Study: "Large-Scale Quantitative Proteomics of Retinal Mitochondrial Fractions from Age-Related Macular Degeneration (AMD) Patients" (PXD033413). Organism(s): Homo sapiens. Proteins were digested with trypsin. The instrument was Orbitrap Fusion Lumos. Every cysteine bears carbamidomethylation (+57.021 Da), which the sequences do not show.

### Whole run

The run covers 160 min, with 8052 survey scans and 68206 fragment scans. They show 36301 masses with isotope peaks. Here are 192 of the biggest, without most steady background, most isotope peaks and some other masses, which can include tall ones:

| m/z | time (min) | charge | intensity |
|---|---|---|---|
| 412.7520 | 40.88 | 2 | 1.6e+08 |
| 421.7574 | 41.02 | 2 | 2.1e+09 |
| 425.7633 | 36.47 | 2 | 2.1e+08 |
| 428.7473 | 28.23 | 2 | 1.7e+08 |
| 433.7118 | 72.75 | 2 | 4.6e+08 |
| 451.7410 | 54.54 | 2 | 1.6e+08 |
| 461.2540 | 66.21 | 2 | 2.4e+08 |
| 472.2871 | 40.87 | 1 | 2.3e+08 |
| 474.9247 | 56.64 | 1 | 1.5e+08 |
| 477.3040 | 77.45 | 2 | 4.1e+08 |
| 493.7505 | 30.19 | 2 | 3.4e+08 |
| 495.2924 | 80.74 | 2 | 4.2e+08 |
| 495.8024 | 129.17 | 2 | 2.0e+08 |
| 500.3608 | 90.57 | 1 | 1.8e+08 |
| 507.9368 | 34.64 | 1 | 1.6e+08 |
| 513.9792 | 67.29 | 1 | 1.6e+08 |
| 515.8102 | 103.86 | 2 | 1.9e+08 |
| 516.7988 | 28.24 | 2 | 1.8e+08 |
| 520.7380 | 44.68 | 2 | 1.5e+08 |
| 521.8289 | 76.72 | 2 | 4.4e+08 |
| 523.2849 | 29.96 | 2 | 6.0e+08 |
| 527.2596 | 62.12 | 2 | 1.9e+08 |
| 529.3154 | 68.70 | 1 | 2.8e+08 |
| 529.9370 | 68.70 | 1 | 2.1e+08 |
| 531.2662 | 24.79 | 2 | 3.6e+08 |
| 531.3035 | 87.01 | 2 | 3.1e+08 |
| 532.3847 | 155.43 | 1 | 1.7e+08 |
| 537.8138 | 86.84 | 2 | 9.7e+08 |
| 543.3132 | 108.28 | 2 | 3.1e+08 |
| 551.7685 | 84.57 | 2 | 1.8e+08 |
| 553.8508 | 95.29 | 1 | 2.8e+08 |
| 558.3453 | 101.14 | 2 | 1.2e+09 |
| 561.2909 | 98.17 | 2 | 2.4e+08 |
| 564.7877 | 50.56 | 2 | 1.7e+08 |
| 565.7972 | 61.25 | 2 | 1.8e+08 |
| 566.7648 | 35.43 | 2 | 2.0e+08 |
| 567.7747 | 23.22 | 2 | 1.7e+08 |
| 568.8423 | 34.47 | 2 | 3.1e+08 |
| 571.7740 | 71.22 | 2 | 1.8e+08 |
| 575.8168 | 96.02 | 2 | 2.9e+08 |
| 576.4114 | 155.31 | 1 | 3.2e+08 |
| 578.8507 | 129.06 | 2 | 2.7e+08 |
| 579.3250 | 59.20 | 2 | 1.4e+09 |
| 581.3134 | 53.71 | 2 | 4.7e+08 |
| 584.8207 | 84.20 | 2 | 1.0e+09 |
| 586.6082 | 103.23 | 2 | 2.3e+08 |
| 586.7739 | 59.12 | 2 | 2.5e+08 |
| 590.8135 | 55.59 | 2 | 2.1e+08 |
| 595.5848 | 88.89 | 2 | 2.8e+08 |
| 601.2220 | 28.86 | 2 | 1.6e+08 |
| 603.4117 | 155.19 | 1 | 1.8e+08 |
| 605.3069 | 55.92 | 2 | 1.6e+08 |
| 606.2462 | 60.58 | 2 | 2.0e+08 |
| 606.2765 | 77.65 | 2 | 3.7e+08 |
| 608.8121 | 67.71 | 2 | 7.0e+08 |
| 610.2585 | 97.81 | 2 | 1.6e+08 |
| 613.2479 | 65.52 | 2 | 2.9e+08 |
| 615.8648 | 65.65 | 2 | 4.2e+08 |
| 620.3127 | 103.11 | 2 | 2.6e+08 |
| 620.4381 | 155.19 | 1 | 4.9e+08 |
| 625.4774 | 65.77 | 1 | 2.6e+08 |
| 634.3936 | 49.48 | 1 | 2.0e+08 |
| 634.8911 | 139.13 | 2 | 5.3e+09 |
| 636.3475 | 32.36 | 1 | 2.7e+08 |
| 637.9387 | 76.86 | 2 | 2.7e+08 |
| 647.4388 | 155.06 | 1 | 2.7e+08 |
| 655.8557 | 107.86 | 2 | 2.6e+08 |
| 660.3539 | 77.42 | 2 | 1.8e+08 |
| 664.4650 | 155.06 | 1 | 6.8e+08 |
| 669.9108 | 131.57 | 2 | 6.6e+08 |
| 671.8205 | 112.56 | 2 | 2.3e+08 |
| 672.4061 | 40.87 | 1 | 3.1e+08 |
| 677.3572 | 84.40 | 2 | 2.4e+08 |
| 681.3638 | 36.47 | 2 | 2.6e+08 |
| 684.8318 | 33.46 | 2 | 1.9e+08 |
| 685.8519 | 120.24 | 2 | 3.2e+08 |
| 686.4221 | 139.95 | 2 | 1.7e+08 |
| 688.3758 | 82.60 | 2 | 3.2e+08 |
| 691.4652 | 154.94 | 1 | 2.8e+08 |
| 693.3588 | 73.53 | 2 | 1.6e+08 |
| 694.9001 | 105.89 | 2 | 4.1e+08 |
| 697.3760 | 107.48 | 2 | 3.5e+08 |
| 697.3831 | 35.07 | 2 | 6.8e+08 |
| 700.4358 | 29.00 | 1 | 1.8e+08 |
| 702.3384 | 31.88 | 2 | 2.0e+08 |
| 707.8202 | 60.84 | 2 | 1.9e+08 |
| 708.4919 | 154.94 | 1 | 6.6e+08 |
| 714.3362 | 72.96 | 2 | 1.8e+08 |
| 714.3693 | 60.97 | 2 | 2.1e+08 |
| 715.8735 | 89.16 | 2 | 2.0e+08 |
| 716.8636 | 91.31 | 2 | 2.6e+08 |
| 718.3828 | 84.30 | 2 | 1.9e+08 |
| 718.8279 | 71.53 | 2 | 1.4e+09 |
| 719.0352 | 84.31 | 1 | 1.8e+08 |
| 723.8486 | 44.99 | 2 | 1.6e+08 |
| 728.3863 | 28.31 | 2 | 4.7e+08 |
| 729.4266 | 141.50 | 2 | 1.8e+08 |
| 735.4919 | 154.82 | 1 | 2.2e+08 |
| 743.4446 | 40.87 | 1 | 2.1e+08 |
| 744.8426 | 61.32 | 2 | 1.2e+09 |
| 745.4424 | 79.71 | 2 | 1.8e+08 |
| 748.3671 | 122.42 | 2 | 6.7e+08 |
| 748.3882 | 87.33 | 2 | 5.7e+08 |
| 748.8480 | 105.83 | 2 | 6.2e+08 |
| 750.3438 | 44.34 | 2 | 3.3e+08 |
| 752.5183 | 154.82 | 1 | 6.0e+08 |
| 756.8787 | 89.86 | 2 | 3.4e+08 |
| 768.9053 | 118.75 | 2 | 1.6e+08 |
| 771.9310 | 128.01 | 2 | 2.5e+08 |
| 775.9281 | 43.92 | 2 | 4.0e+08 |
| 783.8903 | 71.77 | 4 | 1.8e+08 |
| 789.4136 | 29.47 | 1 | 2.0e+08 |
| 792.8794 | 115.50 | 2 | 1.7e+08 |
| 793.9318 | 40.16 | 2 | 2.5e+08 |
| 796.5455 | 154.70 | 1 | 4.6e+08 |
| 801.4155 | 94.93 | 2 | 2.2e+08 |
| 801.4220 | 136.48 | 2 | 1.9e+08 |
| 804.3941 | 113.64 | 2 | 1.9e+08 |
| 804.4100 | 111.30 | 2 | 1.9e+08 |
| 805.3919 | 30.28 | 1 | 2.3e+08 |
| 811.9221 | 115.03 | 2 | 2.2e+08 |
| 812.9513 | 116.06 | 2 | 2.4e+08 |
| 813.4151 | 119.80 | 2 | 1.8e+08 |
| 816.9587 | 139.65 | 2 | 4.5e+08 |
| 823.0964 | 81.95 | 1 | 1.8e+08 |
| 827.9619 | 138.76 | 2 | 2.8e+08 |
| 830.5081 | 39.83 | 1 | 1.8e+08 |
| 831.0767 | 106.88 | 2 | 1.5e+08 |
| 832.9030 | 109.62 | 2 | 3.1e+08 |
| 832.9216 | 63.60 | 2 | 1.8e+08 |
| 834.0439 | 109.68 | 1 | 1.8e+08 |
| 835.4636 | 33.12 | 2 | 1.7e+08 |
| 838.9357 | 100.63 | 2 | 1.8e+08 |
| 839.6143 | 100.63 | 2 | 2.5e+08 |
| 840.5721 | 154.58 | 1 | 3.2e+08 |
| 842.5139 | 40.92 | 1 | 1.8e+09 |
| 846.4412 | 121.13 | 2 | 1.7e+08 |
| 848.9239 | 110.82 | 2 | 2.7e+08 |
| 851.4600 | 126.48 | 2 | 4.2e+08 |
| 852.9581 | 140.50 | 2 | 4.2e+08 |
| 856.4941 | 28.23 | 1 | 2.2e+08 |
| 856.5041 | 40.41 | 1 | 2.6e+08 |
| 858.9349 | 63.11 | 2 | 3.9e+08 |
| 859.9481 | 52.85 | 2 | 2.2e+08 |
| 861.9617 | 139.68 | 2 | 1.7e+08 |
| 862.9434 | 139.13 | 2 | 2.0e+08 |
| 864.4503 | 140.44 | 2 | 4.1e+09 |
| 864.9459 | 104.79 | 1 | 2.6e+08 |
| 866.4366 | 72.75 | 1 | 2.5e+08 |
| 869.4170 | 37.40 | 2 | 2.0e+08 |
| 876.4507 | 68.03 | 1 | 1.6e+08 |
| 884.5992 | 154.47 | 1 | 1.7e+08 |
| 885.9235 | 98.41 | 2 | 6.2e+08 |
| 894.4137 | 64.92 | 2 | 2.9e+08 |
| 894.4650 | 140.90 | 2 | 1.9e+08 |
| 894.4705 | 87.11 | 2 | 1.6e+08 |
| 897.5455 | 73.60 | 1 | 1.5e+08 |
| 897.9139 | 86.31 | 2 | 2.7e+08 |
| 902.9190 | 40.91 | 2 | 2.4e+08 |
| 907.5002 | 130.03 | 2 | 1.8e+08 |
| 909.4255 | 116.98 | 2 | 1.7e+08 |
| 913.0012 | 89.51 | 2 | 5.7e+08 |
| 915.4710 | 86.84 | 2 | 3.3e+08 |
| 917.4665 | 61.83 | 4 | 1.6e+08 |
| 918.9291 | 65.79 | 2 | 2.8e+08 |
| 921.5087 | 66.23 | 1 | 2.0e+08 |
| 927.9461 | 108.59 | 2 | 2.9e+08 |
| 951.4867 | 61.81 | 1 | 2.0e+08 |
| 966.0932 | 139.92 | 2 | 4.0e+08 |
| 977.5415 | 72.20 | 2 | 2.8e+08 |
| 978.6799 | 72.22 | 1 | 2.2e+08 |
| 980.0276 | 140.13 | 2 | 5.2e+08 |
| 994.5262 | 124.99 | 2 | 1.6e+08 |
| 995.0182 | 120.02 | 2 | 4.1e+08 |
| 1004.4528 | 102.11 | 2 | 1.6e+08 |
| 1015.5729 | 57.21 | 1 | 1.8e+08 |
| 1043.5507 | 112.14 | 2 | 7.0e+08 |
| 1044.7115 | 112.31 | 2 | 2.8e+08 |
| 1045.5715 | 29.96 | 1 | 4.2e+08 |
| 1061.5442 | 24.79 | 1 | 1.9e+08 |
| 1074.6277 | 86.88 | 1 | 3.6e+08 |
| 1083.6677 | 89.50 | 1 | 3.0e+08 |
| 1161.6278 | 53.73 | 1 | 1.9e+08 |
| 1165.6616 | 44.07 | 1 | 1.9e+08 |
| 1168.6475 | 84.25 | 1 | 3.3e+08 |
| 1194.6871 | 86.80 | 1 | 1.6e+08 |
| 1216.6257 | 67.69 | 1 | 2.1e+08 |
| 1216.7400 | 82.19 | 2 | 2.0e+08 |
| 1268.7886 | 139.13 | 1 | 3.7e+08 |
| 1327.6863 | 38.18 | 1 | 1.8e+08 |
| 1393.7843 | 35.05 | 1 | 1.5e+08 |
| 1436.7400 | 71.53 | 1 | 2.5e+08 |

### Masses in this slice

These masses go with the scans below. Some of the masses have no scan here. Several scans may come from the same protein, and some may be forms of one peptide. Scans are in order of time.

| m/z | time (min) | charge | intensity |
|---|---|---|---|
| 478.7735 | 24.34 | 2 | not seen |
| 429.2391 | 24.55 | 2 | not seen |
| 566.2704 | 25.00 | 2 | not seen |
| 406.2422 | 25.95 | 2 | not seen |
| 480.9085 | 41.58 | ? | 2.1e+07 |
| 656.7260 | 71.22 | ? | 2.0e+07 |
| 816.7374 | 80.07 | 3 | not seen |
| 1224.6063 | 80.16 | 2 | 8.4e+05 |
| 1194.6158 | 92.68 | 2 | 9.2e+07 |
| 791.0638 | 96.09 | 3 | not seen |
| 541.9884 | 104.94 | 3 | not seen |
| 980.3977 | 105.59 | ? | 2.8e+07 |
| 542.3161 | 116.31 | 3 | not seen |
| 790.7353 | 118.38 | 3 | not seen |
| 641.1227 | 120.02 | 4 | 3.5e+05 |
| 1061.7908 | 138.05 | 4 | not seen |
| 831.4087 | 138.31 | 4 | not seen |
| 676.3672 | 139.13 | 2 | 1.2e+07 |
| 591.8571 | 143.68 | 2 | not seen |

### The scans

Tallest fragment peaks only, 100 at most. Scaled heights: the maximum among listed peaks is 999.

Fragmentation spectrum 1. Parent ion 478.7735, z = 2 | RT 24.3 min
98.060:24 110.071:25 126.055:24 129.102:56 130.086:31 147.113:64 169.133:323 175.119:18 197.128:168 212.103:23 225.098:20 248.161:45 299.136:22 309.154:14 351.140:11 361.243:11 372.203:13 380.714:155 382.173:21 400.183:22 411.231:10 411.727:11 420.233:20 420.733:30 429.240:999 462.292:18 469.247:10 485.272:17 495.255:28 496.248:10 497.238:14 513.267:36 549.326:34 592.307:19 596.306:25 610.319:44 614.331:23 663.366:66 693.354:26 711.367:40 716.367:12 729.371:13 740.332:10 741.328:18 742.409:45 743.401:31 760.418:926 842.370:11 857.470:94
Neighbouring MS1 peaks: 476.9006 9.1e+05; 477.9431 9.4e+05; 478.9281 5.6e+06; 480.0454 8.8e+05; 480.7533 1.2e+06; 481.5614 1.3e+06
Peak identities: 429.240 [y(8)^2], 760.418 [y(7)], 169.133 [a(2)], 197.128 [b(2)], 380.714 [y(7)^2], 857.470 [y(8)], 663.366 [y(6)], 147.113 [y(1)], 129.102 [y(1)-18], 248.161 [y(2)], 742.409 [y(7)-18], 610.319 [internal PPNSTL], 513.267 [internal PNSTL], 549.326 [y(5)], 743.401 [y(7)-17], 130.086 [y(1)-17], 495.255 [b(5)], 596.306 [b(6)], 212.103 [internal PN], 400.183 [internal PNST], 299.136 [internal PNS], 420.233 [y(8)-18^2], 462.292 [y(4)], 497.238 [internal PPNST], 309.154 [internal PPN], 372.203 [y(7)-17^2], 361.243 [y(3)]
Potential peptides:
1. VPPNSTLTK - firm
Protein: S-arrestin (SAG, P10523)

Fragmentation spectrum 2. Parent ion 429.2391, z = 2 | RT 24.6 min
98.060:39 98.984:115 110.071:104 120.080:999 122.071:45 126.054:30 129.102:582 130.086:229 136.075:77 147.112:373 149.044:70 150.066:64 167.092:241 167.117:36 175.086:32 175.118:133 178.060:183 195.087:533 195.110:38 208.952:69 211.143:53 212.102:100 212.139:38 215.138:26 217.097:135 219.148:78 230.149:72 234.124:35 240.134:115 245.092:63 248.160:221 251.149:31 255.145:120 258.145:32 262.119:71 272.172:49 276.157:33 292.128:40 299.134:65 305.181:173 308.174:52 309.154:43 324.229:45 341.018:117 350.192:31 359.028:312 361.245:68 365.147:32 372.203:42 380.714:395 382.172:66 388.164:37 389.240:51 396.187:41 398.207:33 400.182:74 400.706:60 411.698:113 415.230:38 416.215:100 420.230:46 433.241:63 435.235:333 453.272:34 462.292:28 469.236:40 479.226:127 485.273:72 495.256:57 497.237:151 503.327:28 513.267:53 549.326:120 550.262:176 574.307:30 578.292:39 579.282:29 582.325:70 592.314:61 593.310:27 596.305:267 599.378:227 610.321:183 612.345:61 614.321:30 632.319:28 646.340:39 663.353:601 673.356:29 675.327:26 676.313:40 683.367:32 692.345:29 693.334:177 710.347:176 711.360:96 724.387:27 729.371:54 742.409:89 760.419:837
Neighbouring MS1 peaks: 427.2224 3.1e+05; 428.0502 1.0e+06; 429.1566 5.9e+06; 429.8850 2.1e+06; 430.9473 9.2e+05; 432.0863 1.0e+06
Against scan 1, the neutral mass is about 99.07 Da lighter. Recurring here: scan 1's y(1), y(2), y(3), y(4), y(5), y(7) and y(7)^2. Shifted by that mass: that scan's b(5) to 396.187 (b(4) here), b(6) to 497.237 (b(5) here).
Peak identities: 760.419 [y(7)], 129.102 [y(1)-18], 380.714 [y(7)^2], 147.112 [y(1)], 130.086 [y(1)-17], 248.160 [y(2)], 610.321 [b(6)], 497.237 [b(5)], 479.226 [b(5)-18], 549.326 [y(5)], 416.215 [internal NSTL], 711.360 [b(7)], 742.409 [y(7)-18], 400.182 [internal PNST], 230.149 [y(2)-18], 582.325 [a(6)], 361.245 [y(3)], 299.134 [internal PNS], 592.314 [b(6)-18], 513.267 [internal PNSTL], 420.230 [parent-18^2], 309.154 [b(3)], 372.203 [y(7)-17^2], 396.187 [b(4)], 292.128 [b(3)-17], 646.340 [y(6)-17], 195.110 [b(2)], 167.117 [a(2)], 462.292 [y(4)]
Potential peptides:
1. PPNSTLTK - firm
Protein: S-arrestin (SAG, P10523)

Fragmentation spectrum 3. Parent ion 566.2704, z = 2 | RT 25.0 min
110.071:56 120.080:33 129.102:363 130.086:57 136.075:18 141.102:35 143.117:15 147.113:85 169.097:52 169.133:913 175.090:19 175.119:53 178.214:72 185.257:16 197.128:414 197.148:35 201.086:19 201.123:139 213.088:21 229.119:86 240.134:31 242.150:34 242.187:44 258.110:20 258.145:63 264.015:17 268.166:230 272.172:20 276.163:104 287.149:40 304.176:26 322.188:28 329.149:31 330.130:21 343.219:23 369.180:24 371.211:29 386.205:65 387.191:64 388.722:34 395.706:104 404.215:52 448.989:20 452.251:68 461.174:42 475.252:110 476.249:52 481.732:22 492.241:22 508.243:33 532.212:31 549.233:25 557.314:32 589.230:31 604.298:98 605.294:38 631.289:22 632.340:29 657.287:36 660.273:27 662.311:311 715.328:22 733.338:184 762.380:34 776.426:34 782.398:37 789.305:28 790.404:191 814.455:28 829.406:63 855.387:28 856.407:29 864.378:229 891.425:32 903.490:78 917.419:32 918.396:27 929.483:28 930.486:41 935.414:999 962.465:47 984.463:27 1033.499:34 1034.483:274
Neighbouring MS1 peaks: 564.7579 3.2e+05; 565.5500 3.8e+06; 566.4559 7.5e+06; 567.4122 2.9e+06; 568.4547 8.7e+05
Peak identities: 935.414 [y(8)], 169.133 [a(2)], 197.128 [b(2)], 129.102 [y(1)-18], 1034.483 [y(9)], 268.166 [b(3)], 864.378 [y(7)], 733.338 [y(6)], 475.252 [y(4)], 604.298 [y(5)], 147.113 [y(1)], 386.205 [y(3)-18], 387.191 [y(3)-17], 258.145 [y(2)-18], 130.086 [y(1)-17], 404.215 [y(3)], 461.174 [internal AMEE], 657.287 [b(6)], 329.149 [internal EAQ], 918.396 [y(8)-17], 715.328 [y(6)-18], 330.130 [internal EEA], 258.110 [internal QE], 201.086 [internal EA]
Potential peptides:
1. PVAMEEAQEK - firm
Protein: S-arrestin (SAG, P10523)

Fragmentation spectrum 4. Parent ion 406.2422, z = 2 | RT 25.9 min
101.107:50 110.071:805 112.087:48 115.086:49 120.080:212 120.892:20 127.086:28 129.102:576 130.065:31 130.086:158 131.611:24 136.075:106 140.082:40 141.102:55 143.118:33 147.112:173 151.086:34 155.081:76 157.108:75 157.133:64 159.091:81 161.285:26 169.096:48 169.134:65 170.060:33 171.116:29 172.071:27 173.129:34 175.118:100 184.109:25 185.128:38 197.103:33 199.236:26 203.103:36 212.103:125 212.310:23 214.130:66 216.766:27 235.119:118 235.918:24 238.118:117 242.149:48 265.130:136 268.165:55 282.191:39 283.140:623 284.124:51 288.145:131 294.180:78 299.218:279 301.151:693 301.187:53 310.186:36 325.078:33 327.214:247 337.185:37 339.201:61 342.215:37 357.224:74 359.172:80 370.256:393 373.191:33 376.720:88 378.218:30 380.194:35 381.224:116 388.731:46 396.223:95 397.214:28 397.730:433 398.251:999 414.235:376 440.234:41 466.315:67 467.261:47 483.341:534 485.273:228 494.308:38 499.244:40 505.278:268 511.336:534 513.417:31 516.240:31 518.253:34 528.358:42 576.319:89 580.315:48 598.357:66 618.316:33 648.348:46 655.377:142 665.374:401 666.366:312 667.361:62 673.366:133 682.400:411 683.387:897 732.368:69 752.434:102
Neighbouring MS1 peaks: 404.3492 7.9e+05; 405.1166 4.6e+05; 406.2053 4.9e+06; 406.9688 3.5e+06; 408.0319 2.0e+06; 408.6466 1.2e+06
Peak identities: 398.251 [b(4)], 301.151 [y(3)], 283.140 [y(3)-18], 129.102 [y(1)-18], 483.341 [a(5)], 511.336 [b(5)], 397.730 [parent-17^2], 665.374 [b(7)], 370.256 [a(4)], 414.235 [y(4)], 299.218 [a(3)], 327.214 [b(3)], 485.273 [y(5)], 147.112 [y(1)], 130.086 [y(1)-17], 655.377 [y(7)], 381.224 [b(4)-17], 396.223 [y(4)-18], 598.357 [y(6)], 214.130 [b(2)], 157.133 [internal IA-28], 284.124 [y(3)-17], 101.107 [K immonium], 112.087 [R-17 immonium], 242.149 [internal GIA], 467.261 [y(5)-18], 648.348 [b(7)-17], 494.308 [b(5)-17], 185.128 [internal IA], 310.186 [b(3)-17], 197.103 [b(2)-17]
Potential peptides:
1. RGIALD(-18.01)GK - fair
2. RGLALD(-18.01)GK - speculative
Protein: S-arrestin (SAG, P10523) (or a close relative)

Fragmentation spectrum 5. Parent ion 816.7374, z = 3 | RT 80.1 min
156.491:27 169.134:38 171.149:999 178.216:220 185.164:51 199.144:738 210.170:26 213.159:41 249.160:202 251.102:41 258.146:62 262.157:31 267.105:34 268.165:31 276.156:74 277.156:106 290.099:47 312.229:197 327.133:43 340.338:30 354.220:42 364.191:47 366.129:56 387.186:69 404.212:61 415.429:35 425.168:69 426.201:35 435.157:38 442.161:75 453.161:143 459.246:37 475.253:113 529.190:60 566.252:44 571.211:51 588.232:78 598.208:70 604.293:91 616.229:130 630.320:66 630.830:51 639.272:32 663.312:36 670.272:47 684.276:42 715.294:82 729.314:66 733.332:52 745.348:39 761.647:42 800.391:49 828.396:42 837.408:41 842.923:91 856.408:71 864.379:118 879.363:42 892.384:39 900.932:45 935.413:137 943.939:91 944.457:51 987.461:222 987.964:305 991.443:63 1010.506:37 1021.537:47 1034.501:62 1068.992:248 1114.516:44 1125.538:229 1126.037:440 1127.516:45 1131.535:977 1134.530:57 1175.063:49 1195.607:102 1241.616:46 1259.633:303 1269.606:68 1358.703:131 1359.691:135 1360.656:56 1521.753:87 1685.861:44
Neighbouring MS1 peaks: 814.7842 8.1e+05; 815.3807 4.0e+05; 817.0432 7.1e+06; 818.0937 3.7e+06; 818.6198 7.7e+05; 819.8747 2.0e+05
Relative to scan 3, this peptide measures about 1316.66 Da heavier. Recurring here: scan 3's y(3), y(4), y(5), y(6), y(7) and y(8).
Peak identities: 171.149 [a(2)], 1131.535 [y(10)], 199.144 [b(2)], 1126.037 [y(19)^2 isotope], 987.964 [y(17)^2 isotope], 1259.633 [y(11)], 1068.992 [y(18)^2], 1125.538 [y(19)^2], 987.461 [y(17)^2], 249.160 [internal LY-28], 312.229 [b(3)], 453.161 [internal YSSD], 935.413 [y(8)], 1358.703 [y(12)], 864.379 [y(7)], 475.253 [y(4)], 277.156 [internal LY], 604.293 [y(5)], 943.939 [y(16)^2], 842.923 [y(14)^2], 1521.753 [y(13)], 442.161 [internal DYY], 276.156 [y(2)], 387.186 [y(3)-17], 630.320 [y(11)^2], 258.146 [y(2)-18], 404.212 [y(3)], 529.190 [internal SDYY], 366.129 [internal SDY], 733.332 [y(6)], 185.164 [internal VL-28], 1175.063 [y(20)^2], 290.099 [internal SSD], 1241.616 [y(11)-18], 1114.516 [y(10)-17], 327.133 [internal YY], 213.159 [internal VL], 251.102 [internal YS], 426.201 [internal YYV], 268.165 [internal PVA]
Potential peptides:
1. VVLYSSDYYVKPVAMEEAQEK - firm
Protein: S-arrestin (SAG, P10523)

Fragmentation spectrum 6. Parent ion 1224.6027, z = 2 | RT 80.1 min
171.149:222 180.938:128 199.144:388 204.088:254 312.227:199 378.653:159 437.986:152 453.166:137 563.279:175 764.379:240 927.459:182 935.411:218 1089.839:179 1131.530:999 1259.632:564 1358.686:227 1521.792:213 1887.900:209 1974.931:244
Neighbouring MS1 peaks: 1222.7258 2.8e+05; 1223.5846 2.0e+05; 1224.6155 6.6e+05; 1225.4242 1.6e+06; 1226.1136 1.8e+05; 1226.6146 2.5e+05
The same neutral mass as scan 5, in a different charge state and at about the same time. The peaks in common include that scan's b(2), b(3), y(8), y(10), y(11) and y(12).
Peak identities: 1131.530 [y(10)], 1259.632 [y(11)], 199.144 [b(2)], 764.379 [b(7)], 1358.686 [y(12)], 171.149 [a(2)], 935.411 [y(8)], 312.227 [b(3)]
Potential peptides:
1. VVLYSSDYYVKPVAMEEAQEK - good
Protein: S-arrestin (SAG, P10523)

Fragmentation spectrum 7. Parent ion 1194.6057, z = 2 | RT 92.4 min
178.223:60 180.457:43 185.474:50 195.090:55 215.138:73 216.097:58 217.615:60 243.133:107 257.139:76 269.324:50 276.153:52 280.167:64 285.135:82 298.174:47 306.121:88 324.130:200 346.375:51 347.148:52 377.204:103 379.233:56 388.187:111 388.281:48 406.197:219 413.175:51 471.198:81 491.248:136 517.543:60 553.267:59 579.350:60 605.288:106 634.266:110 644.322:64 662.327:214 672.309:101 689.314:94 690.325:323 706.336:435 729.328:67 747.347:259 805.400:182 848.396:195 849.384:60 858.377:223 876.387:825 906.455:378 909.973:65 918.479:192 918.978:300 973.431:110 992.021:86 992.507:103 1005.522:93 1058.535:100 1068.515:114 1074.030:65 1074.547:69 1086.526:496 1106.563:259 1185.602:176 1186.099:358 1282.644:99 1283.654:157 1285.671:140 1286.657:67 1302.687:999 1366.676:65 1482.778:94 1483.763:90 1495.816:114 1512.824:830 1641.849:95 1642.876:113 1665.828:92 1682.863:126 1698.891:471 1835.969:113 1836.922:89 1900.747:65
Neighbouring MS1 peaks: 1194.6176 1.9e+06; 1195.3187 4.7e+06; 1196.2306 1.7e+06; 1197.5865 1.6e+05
Peak identities: 1302.687 [y(12)], 1512.824 [y(14)], 876.387 [b(7)], 1086.526 [b(9)], 1698.891 [y(16)], 706.336 [y(6)], 906.455 [y(8)], 1186.099 [parent-17^2], 690.325 [b(5)], 918.978 [y(17)^2 isotope], 747.347 [b(6)], 1106.563 [y(10)], 858.377 [b(7)-18], 406.197 [b(3)], 662.327 [a(5)], 324.130 [internal HGE], 848.396 [a(7)], 918.479 [y(17)^2], 805.400 [y(7)], 1185.602 [parent-18^2], 1285.671 [y(12)-17], 491.248 [y(4)], 1682.863 [b(15)], 1068.515 [b(9)-18], 1495.816 [y(14)-17], 1835.969 [y(17)], 388.187 [b(3)-18], 973.431 [b(8)], 243.133 [b(2)], 605.288 [y(5)], 377.204 [y(3)], 672.309 [b(5)-18], 1058.535 [a(9)], 1282.644 [b(11)], 1641.849 [y(15)], 689.314 [y(6)-17], 1482.778 [b(13)], 1005.522 [y(9)], 306.121 [internal HGE-18], 992.021 [y(18)^2], 285.135 [internal FH], 471.198 [internal FHGE], 257.139 [internal FH-28], 215.138 [a(2)], 729.328 [b(6)-18], 909.973 [y(17)-17^2], 280.167 [internal PVT-18], 553.267 [b(4)], 216.097 [internal TN], 276.153 [y(2)], 298.174 [internal PVT]
Potential peptides:
1. EIYFHGEPIPVTVTVTNNTEK - firm
Protein: S-arrestin (SAG, P10523)

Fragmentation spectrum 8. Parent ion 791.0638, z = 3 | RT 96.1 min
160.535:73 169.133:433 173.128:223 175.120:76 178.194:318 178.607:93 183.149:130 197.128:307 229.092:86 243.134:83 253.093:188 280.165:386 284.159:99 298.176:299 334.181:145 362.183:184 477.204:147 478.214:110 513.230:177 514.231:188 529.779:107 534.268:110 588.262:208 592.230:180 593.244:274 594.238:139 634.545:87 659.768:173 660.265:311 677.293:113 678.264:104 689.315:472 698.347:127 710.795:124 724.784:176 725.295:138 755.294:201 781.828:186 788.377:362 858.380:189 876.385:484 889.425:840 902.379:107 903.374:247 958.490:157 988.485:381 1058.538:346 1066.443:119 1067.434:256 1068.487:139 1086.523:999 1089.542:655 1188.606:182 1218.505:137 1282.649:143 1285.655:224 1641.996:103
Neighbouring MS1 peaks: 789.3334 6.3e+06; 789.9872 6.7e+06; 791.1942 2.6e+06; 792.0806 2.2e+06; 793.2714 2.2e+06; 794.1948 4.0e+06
Peak identities: 1086.523 [b(9)], 889.425 [y(8)], 1089.542 [y(10)], 876.385 [b(7)], 689.315 [y(6)], 169.133 [internal PV-28], 280.165 [internal PVT-18], 988.485 [y(9)], 788.377 [y(7)], 197.128 [internal PV], 298.176 [internal PVT], 1285.655 [y(12)], 588.262 [y(5)], 858.380 [b(7)-18], 1188.606 [y(11)], 1282.649 [b(11)], 478.214 [b(8)-18^2], 243.134 [b(2)]
Potential peptides:
1. EIYFHGEPIPVTVTVTN(-17.03)NTEK - speculative
2. EIYFHGEPIPVTVTVTNN(-17.03)TEK - speculative
Protein: S-arrestin (SAG, P10523), if the peptide is right

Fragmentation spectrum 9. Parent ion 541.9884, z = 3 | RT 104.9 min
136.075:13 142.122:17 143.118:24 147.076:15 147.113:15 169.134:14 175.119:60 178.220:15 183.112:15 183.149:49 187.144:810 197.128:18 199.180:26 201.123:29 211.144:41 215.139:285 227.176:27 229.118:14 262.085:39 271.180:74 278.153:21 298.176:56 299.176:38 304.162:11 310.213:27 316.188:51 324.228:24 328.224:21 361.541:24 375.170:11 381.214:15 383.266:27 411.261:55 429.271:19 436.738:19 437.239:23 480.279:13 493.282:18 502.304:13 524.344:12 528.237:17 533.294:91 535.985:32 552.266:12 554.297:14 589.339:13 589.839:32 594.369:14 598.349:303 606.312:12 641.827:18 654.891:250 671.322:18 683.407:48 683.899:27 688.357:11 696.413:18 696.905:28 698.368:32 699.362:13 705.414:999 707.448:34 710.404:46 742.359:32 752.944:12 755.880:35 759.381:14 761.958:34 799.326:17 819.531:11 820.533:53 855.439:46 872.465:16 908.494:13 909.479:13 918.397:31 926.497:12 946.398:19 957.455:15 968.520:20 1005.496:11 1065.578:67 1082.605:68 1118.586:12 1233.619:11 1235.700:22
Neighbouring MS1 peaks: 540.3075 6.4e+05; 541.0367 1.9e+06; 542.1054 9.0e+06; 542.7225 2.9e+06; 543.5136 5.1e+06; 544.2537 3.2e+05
Peak identities: 705.414 [y(12)^2], 187.144 [a(2)], 598.349 [y(10)^2], 215.139 [b(2)], 654.891 [y(11)^2], 533.294 [y(9)-17^2], 1082.605 [y(9)], 1065.578 [y(9)-17], 175.119 [y(1)], 298.176 [b(3)-18], 411.261 [b(4)-18], 316.188 [b(3)], 183.149 [internal LP-28], 855.439 [y(7)-17], 211.144 [internal LP], 761.958 [y(13)^2], 535.985 [parent-18^3], 589.839 [y(10)-17^2], 742.359 [y(6)-17], 696.905 [y(12)-17^2], 227.176 [internal LL], 310.213 [internal LTL-18], 199.180 [internal LL-28], 324.228 [internal LLP], 328.224 [internal LTL], 968.520 [y(8)-17], 429.271 [b(4)], 436.738 [y(7)^2], 696.413 [y(12)-18^2], 493.282 [y(8)^2], 197.128 [b(2)-18], 671.322 [y(5)-17], 872.465 [y(7)], 759.381 [y(6)], 589.339 [y(10)-18^2], 752.944 [y(13)-18^2], 524.344 [b(5)-18], 304.162 [y(2)]
Potential peptides:
1. TLTLLPLLANNRER - firm
Protein: S-arrestin (SAG, P10523)

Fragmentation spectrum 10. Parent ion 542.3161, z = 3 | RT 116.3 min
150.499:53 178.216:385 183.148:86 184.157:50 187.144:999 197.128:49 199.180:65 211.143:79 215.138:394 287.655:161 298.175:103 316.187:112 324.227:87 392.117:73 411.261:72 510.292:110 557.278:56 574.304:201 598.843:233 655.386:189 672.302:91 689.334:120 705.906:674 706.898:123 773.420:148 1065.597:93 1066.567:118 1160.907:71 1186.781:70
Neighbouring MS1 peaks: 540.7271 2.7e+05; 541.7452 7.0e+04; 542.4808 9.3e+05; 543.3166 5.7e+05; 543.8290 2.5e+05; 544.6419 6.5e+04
Relative to scan 9, the neutral mass is about 0.98 Da heavier. Shared peaks include that scan's b(2) and b(3). Moved by the same mass, divided by the ion's charge: scan 9's y(10)^2 to 598.843, y(11)^2 to 655.386, y(12)^2 to 705.906.
Peak identities: 187.144 [a(2)], 705.906 [y(12)^2], 215.138 [b(2)], 598.843 [y(10)^2], 574.304 [y(4)], 655.386 [y(11)^2], 287.655 [y(4)^2], 689.334 [y(5)], 1066.567 [y(9)-17], 316.187 [b(3)], 510.292 [internal PLLAN(+0.98)], 298.175 [b(3)-18], 672.302 [y(5)-17], 324.227 [internal LLP], 183.148 [internal LP-28], 211.143 [internal LP], 411.261 [b(4)-18], 557.278 [y(4)-17], 197.128 [b(2)-18]
Potential peptides:
1. TLTLLPLLAN(+0.98)NRER - good
Protein: S-arrestin (SAG, P10523)

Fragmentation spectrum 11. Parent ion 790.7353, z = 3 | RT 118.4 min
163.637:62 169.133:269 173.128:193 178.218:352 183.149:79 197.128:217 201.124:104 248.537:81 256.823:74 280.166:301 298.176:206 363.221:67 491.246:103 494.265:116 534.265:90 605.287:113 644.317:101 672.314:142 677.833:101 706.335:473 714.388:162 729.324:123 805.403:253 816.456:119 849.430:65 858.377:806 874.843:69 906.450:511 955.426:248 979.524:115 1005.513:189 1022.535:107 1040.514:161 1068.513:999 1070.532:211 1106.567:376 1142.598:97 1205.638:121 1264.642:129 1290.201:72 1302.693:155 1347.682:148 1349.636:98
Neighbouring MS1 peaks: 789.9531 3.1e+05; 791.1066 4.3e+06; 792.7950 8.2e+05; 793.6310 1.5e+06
Against scan 7, the neutral mass is about 18.01 Da lighter. Recurring here: scan 7's y(4), y(5), y(6), y(7), y(8), y(9), y(10) and y(12). Shifted by that mass: scan 7's b(5) to 672.314, b(7) to 858.377, b(8) to 955.426, b(9) to 1068.513, b(11) to 1264.642.
Peak identities: 1068.513 [b(9)], 858.377 [b(7)], 906.450 [y(8)], 706.335 [y(6)], 1106.567 [y(10)], 280.166 [internal PVT-18], 805.403 [y(7)], 955.426 [b(8)], 197.128 [a(2)], 298.176 [internal PVT], 173.128 [internal VT-28], 1005.513 [y(9)], 1040.514 [a(9)], 1302.693 [y(12)], 1347.682 [b(12)-18], 672.314 [b(5)], 1264.642 [b(11)], 1205.638 [y(11)], 605.287 [y(5)], 201.124 [internal VT], 491.246 [y(4)], 644.317 [a(5)]
Potential peptides:
1. (-18.01)-EIYFHGEPIPVTVTVTNNTEK - fair
Protein: S-arrestin (SAG, P10523), if the peptide is right

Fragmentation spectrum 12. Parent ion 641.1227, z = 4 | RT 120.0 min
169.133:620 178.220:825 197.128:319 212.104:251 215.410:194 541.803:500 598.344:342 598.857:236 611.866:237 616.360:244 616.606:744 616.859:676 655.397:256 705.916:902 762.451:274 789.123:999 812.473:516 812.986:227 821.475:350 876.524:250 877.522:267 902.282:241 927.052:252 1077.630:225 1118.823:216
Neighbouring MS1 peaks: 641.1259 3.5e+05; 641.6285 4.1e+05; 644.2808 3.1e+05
Peak identities: 789.123 [y(21)^3], 169.133 [a(2)], 812.473 [y(14)^2], 541.803 [y(9)^2], 821.475 [y(22)^3], 598.344 [y(10)^2], 197.128 [b(2)], 927.052 [y(16)^2], 212.104 [internal PN], 876.524 [y(15)^2], 616.360 [y(22)^4], 1077.630 [y(19)^2]
Potential peptides:
1. VPPNSTLTKTLTLLPLLANNRER - good
Protein: S-arrestin (SAG, P10523)

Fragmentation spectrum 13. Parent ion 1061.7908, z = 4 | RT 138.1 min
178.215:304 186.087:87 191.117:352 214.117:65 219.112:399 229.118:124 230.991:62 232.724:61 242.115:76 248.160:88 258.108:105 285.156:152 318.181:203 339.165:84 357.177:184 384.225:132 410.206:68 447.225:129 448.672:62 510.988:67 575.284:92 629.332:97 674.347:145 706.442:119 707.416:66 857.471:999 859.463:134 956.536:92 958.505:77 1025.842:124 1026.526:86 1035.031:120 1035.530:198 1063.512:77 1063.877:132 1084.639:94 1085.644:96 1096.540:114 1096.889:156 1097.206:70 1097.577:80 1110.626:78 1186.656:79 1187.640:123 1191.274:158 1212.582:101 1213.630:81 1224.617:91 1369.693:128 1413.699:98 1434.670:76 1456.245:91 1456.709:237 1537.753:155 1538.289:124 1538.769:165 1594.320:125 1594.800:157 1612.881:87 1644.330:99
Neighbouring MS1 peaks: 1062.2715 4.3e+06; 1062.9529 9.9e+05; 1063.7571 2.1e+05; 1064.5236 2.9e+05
Peak identities: 857.471 [y(8)], 219.112 [b(2)], 191.117 [a(2)], 318.181 [b(3)], 1035.530 [y(19)^2 isotope], 357.177 [internal VEQ], 1096.889 [b(29)^3], 1537.753 [y(27)^2], 285.156 [internal VAN], 674.347 [b(6)], 384.225 [internal VANV], 447.225 [b(4)], 1594.320 [y(28)^2], 229.118 [internal VE], 1035.031 [y(19)^2], 258.108 [internal EQ], 1085.644 [y(10) isotope], 1084.639 [y(10)], 575.284 [b(5)], 956.536 [y(9)], 1456.245 [y(26)^2], 248.160 [y(2)], 186.087 [internal AN], 1026.526 [y(19)-17^2], 339.165 [internal VEQ-18], 1213.630 [b(22)-17^2], 958.505 [b(9)], 214.117 [internal NV]
Potential peptides:
1. AFVEQVANVVLYSSDYYVKPVAMEEAQEKVPPNSTLTK - good
Protein: S-arrestin (SAG, P10523)

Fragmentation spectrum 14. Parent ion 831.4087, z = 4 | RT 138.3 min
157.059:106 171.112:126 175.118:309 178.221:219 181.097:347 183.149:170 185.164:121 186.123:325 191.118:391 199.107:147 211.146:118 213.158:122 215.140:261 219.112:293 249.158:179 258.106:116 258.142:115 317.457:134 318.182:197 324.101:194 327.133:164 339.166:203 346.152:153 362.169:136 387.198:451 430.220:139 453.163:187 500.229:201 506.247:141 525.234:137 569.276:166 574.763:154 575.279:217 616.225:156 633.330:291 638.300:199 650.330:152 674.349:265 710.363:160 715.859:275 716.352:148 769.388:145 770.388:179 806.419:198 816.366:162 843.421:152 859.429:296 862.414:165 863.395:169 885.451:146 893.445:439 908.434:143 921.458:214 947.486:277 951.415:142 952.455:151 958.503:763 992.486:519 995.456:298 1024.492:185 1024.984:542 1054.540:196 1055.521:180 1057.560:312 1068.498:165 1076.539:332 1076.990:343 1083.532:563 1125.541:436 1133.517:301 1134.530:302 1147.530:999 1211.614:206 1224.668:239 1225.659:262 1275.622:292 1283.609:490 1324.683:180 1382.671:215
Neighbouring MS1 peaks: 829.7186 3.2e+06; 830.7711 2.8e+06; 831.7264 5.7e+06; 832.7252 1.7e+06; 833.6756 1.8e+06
Compared with scan 13, the neutral mass is about 921.53 Da lighter. Shared peaks include that scan's b(2), b(3), b(5), b(6) and b(9). Shifted by that mass, divided by the ion's charge: that scan's y(27)^2 to 1076.990 (y(18)^2 here).
Peak identities: 1147.530 [y(10)], 958.503 [b(9)], 1083.532 [y(10)-64], 191.118 [a(2)], 1076.990 [y(18)^2], 1057.560 [b(10)], 1133.517 [y(19)^2], 995.456 [y(17)^2], 859.429 [b(8)], 219.112 [b(2)], 1275.622 [y(11)], 674.349 [b(6)], 575.279 [b(5)], 318.182 [b(3)], 453.163 [internal YSSD], 1068.498 [y(18)-17^2], 769.388 [y(13)^2], 908.434 [y(15)^2], 951.415 [y(8)], 258.142 [y(2)-18]
Potential peptides:
1. AFVEQVANVVLYSSDYYVKPVAM(+15.99)EEAQEK - firm
Protein: S-arrestin (SAG, P10523)

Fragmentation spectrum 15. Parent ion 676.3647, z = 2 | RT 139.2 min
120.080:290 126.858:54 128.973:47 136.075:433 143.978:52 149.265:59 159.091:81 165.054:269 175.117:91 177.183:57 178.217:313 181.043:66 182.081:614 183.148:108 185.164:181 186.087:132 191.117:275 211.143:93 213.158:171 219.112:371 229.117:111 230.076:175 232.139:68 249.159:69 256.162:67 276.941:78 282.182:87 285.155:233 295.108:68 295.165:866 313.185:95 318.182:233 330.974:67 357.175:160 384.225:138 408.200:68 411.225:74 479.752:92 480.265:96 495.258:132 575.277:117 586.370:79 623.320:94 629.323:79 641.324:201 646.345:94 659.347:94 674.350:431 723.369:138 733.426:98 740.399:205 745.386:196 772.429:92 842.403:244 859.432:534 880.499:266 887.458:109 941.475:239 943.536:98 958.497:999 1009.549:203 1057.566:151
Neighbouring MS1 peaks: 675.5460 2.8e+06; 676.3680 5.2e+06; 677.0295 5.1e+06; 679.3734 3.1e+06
Compared with scan 13, this peptide measures about 2892.42 Da lighter. Shared peaks include scan 13's b(2), b(3), b(5), b(6) and b(9).
Peak identities: 958.497 [b(9)], 295.165 [y(2)], 182.081 [y(1)], 859.432 [b(8)], 136.075 [Y immonium], 674.350 [b(6)], 219.112 [b(2)], 120.080 [F immonium], 191.117 [a(2)], 842.403 [b(8)-17], 941.475 [b(9)-17], 285.155 [internal VAN], 318.182 [b(3)], 745.386 [b(7)], 185.164 [internal VL-28], 213.158 [internal VL], 357.175 [internal VEQ], 1057.566 [b(10)], 384.225 [internal VANV], 186.087 [internal AN], 575.277 [b(5)], 229.117 [internal VE], 313.185 [internal NVV]
Potential peptides:
1. AFVEQVANVVLY - firm
Protein: S-arrestin (SAG, P10523)

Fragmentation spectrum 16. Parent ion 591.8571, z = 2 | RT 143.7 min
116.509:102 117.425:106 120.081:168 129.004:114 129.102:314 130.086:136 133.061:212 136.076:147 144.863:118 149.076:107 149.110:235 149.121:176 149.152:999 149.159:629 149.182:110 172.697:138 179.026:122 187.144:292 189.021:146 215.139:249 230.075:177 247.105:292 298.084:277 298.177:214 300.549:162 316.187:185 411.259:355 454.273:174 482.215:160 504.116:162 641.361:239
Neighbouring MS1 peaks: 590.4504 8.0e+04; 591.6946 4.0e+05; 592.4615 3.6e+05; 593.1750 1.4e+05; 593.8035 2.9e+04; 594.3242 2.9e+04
Against scan 9, this peptide measures about 441.24 Da lighter. Shared peaks include that scan's b(2) and b(3). Moved by the same mass: scan 9's y(9) to 641.361 (y(6) here).
Peak identities: 411.259 [b(4)-18], 247.105 [y(2)], 187.144 [a(2)], 215.139 [b(2)], 641.361 [y(6)], 298.177 [b(3)-18], 133.061 [y(1)], 316.187 [b(3)], 230.075 [y(2)-17]
Potential peptides:
1. TLTLLPLLANN - firm
Protein: S-arrestin (SAG, P10523)

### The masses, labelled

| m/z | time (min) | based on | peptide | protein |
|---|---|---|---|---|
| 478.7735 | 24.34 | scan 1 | VPPNSTLTK | SAG |
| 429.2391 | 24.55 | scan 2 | PPNSTLTK | SAG |
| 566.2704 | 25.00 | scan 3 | PVAMEEAQEK | SAG |
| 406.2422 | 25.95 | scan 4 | RGIALD(-18.01)GK (I or L uncertain) | SAG (or a close relative) |
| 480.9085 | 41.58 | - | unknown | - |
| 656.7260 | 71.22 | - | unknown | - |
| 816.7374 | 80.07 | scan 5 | VVLYSSDYYVKPVAMEEAQEK | SAG |
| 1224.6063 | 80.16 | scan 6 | VVLYSSDYYVKPVAMEEAQEK | SAG |
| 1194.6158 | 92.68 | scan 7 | EIYFHGEPIPVTVTVTNNTEK | SAG |
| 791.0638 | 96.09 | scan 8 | EIYFHGEPIPVTVTVTN(-17.03)NTEK (only a guess) | SAG, if the peptide is right |
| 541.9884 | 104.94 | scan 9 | TLTLLPLLANNRER | SAG |
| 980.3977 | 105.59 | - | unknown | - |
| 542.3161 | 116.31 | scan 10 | TLTLLPLLAN(+0.98)NRER | SAG |
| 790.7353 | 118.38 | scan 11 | (-18.01)-EIYFHGEPIPVTVTVTNNTEK (uncertain) | SAG, if the peptide is right |
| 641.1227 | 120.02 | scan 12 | VPPNSTLTKTLTLLPLLANNRER | SAG |
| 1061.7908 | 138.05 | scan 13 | AFVEQVANVVLYSSDYYVKPVAMEEAQEKVPPNSTLTK | SAG |
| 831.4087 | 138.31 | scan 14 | AFVEQVANVVLYSSDYYVKPVAM(+15.99)EEAQEK | SAG |
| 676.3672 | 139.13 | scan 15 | AFVEQVANVVLY | SAG |
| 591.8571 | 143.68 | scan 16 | TLTLLPLLANN | SAG |

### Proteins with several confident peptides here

- Scans 1, 2, 3, 4, 5, 6, 7, 9, 10, 12, 13, 14, 15 and 16: 12 peptides of S-arrestin (SAG, P10523). These scans cover residues 216-236 and 243-302 of its 405 residues. 1 of the peptides could also come from a close relative. Scans 8 and 11 may belong here too.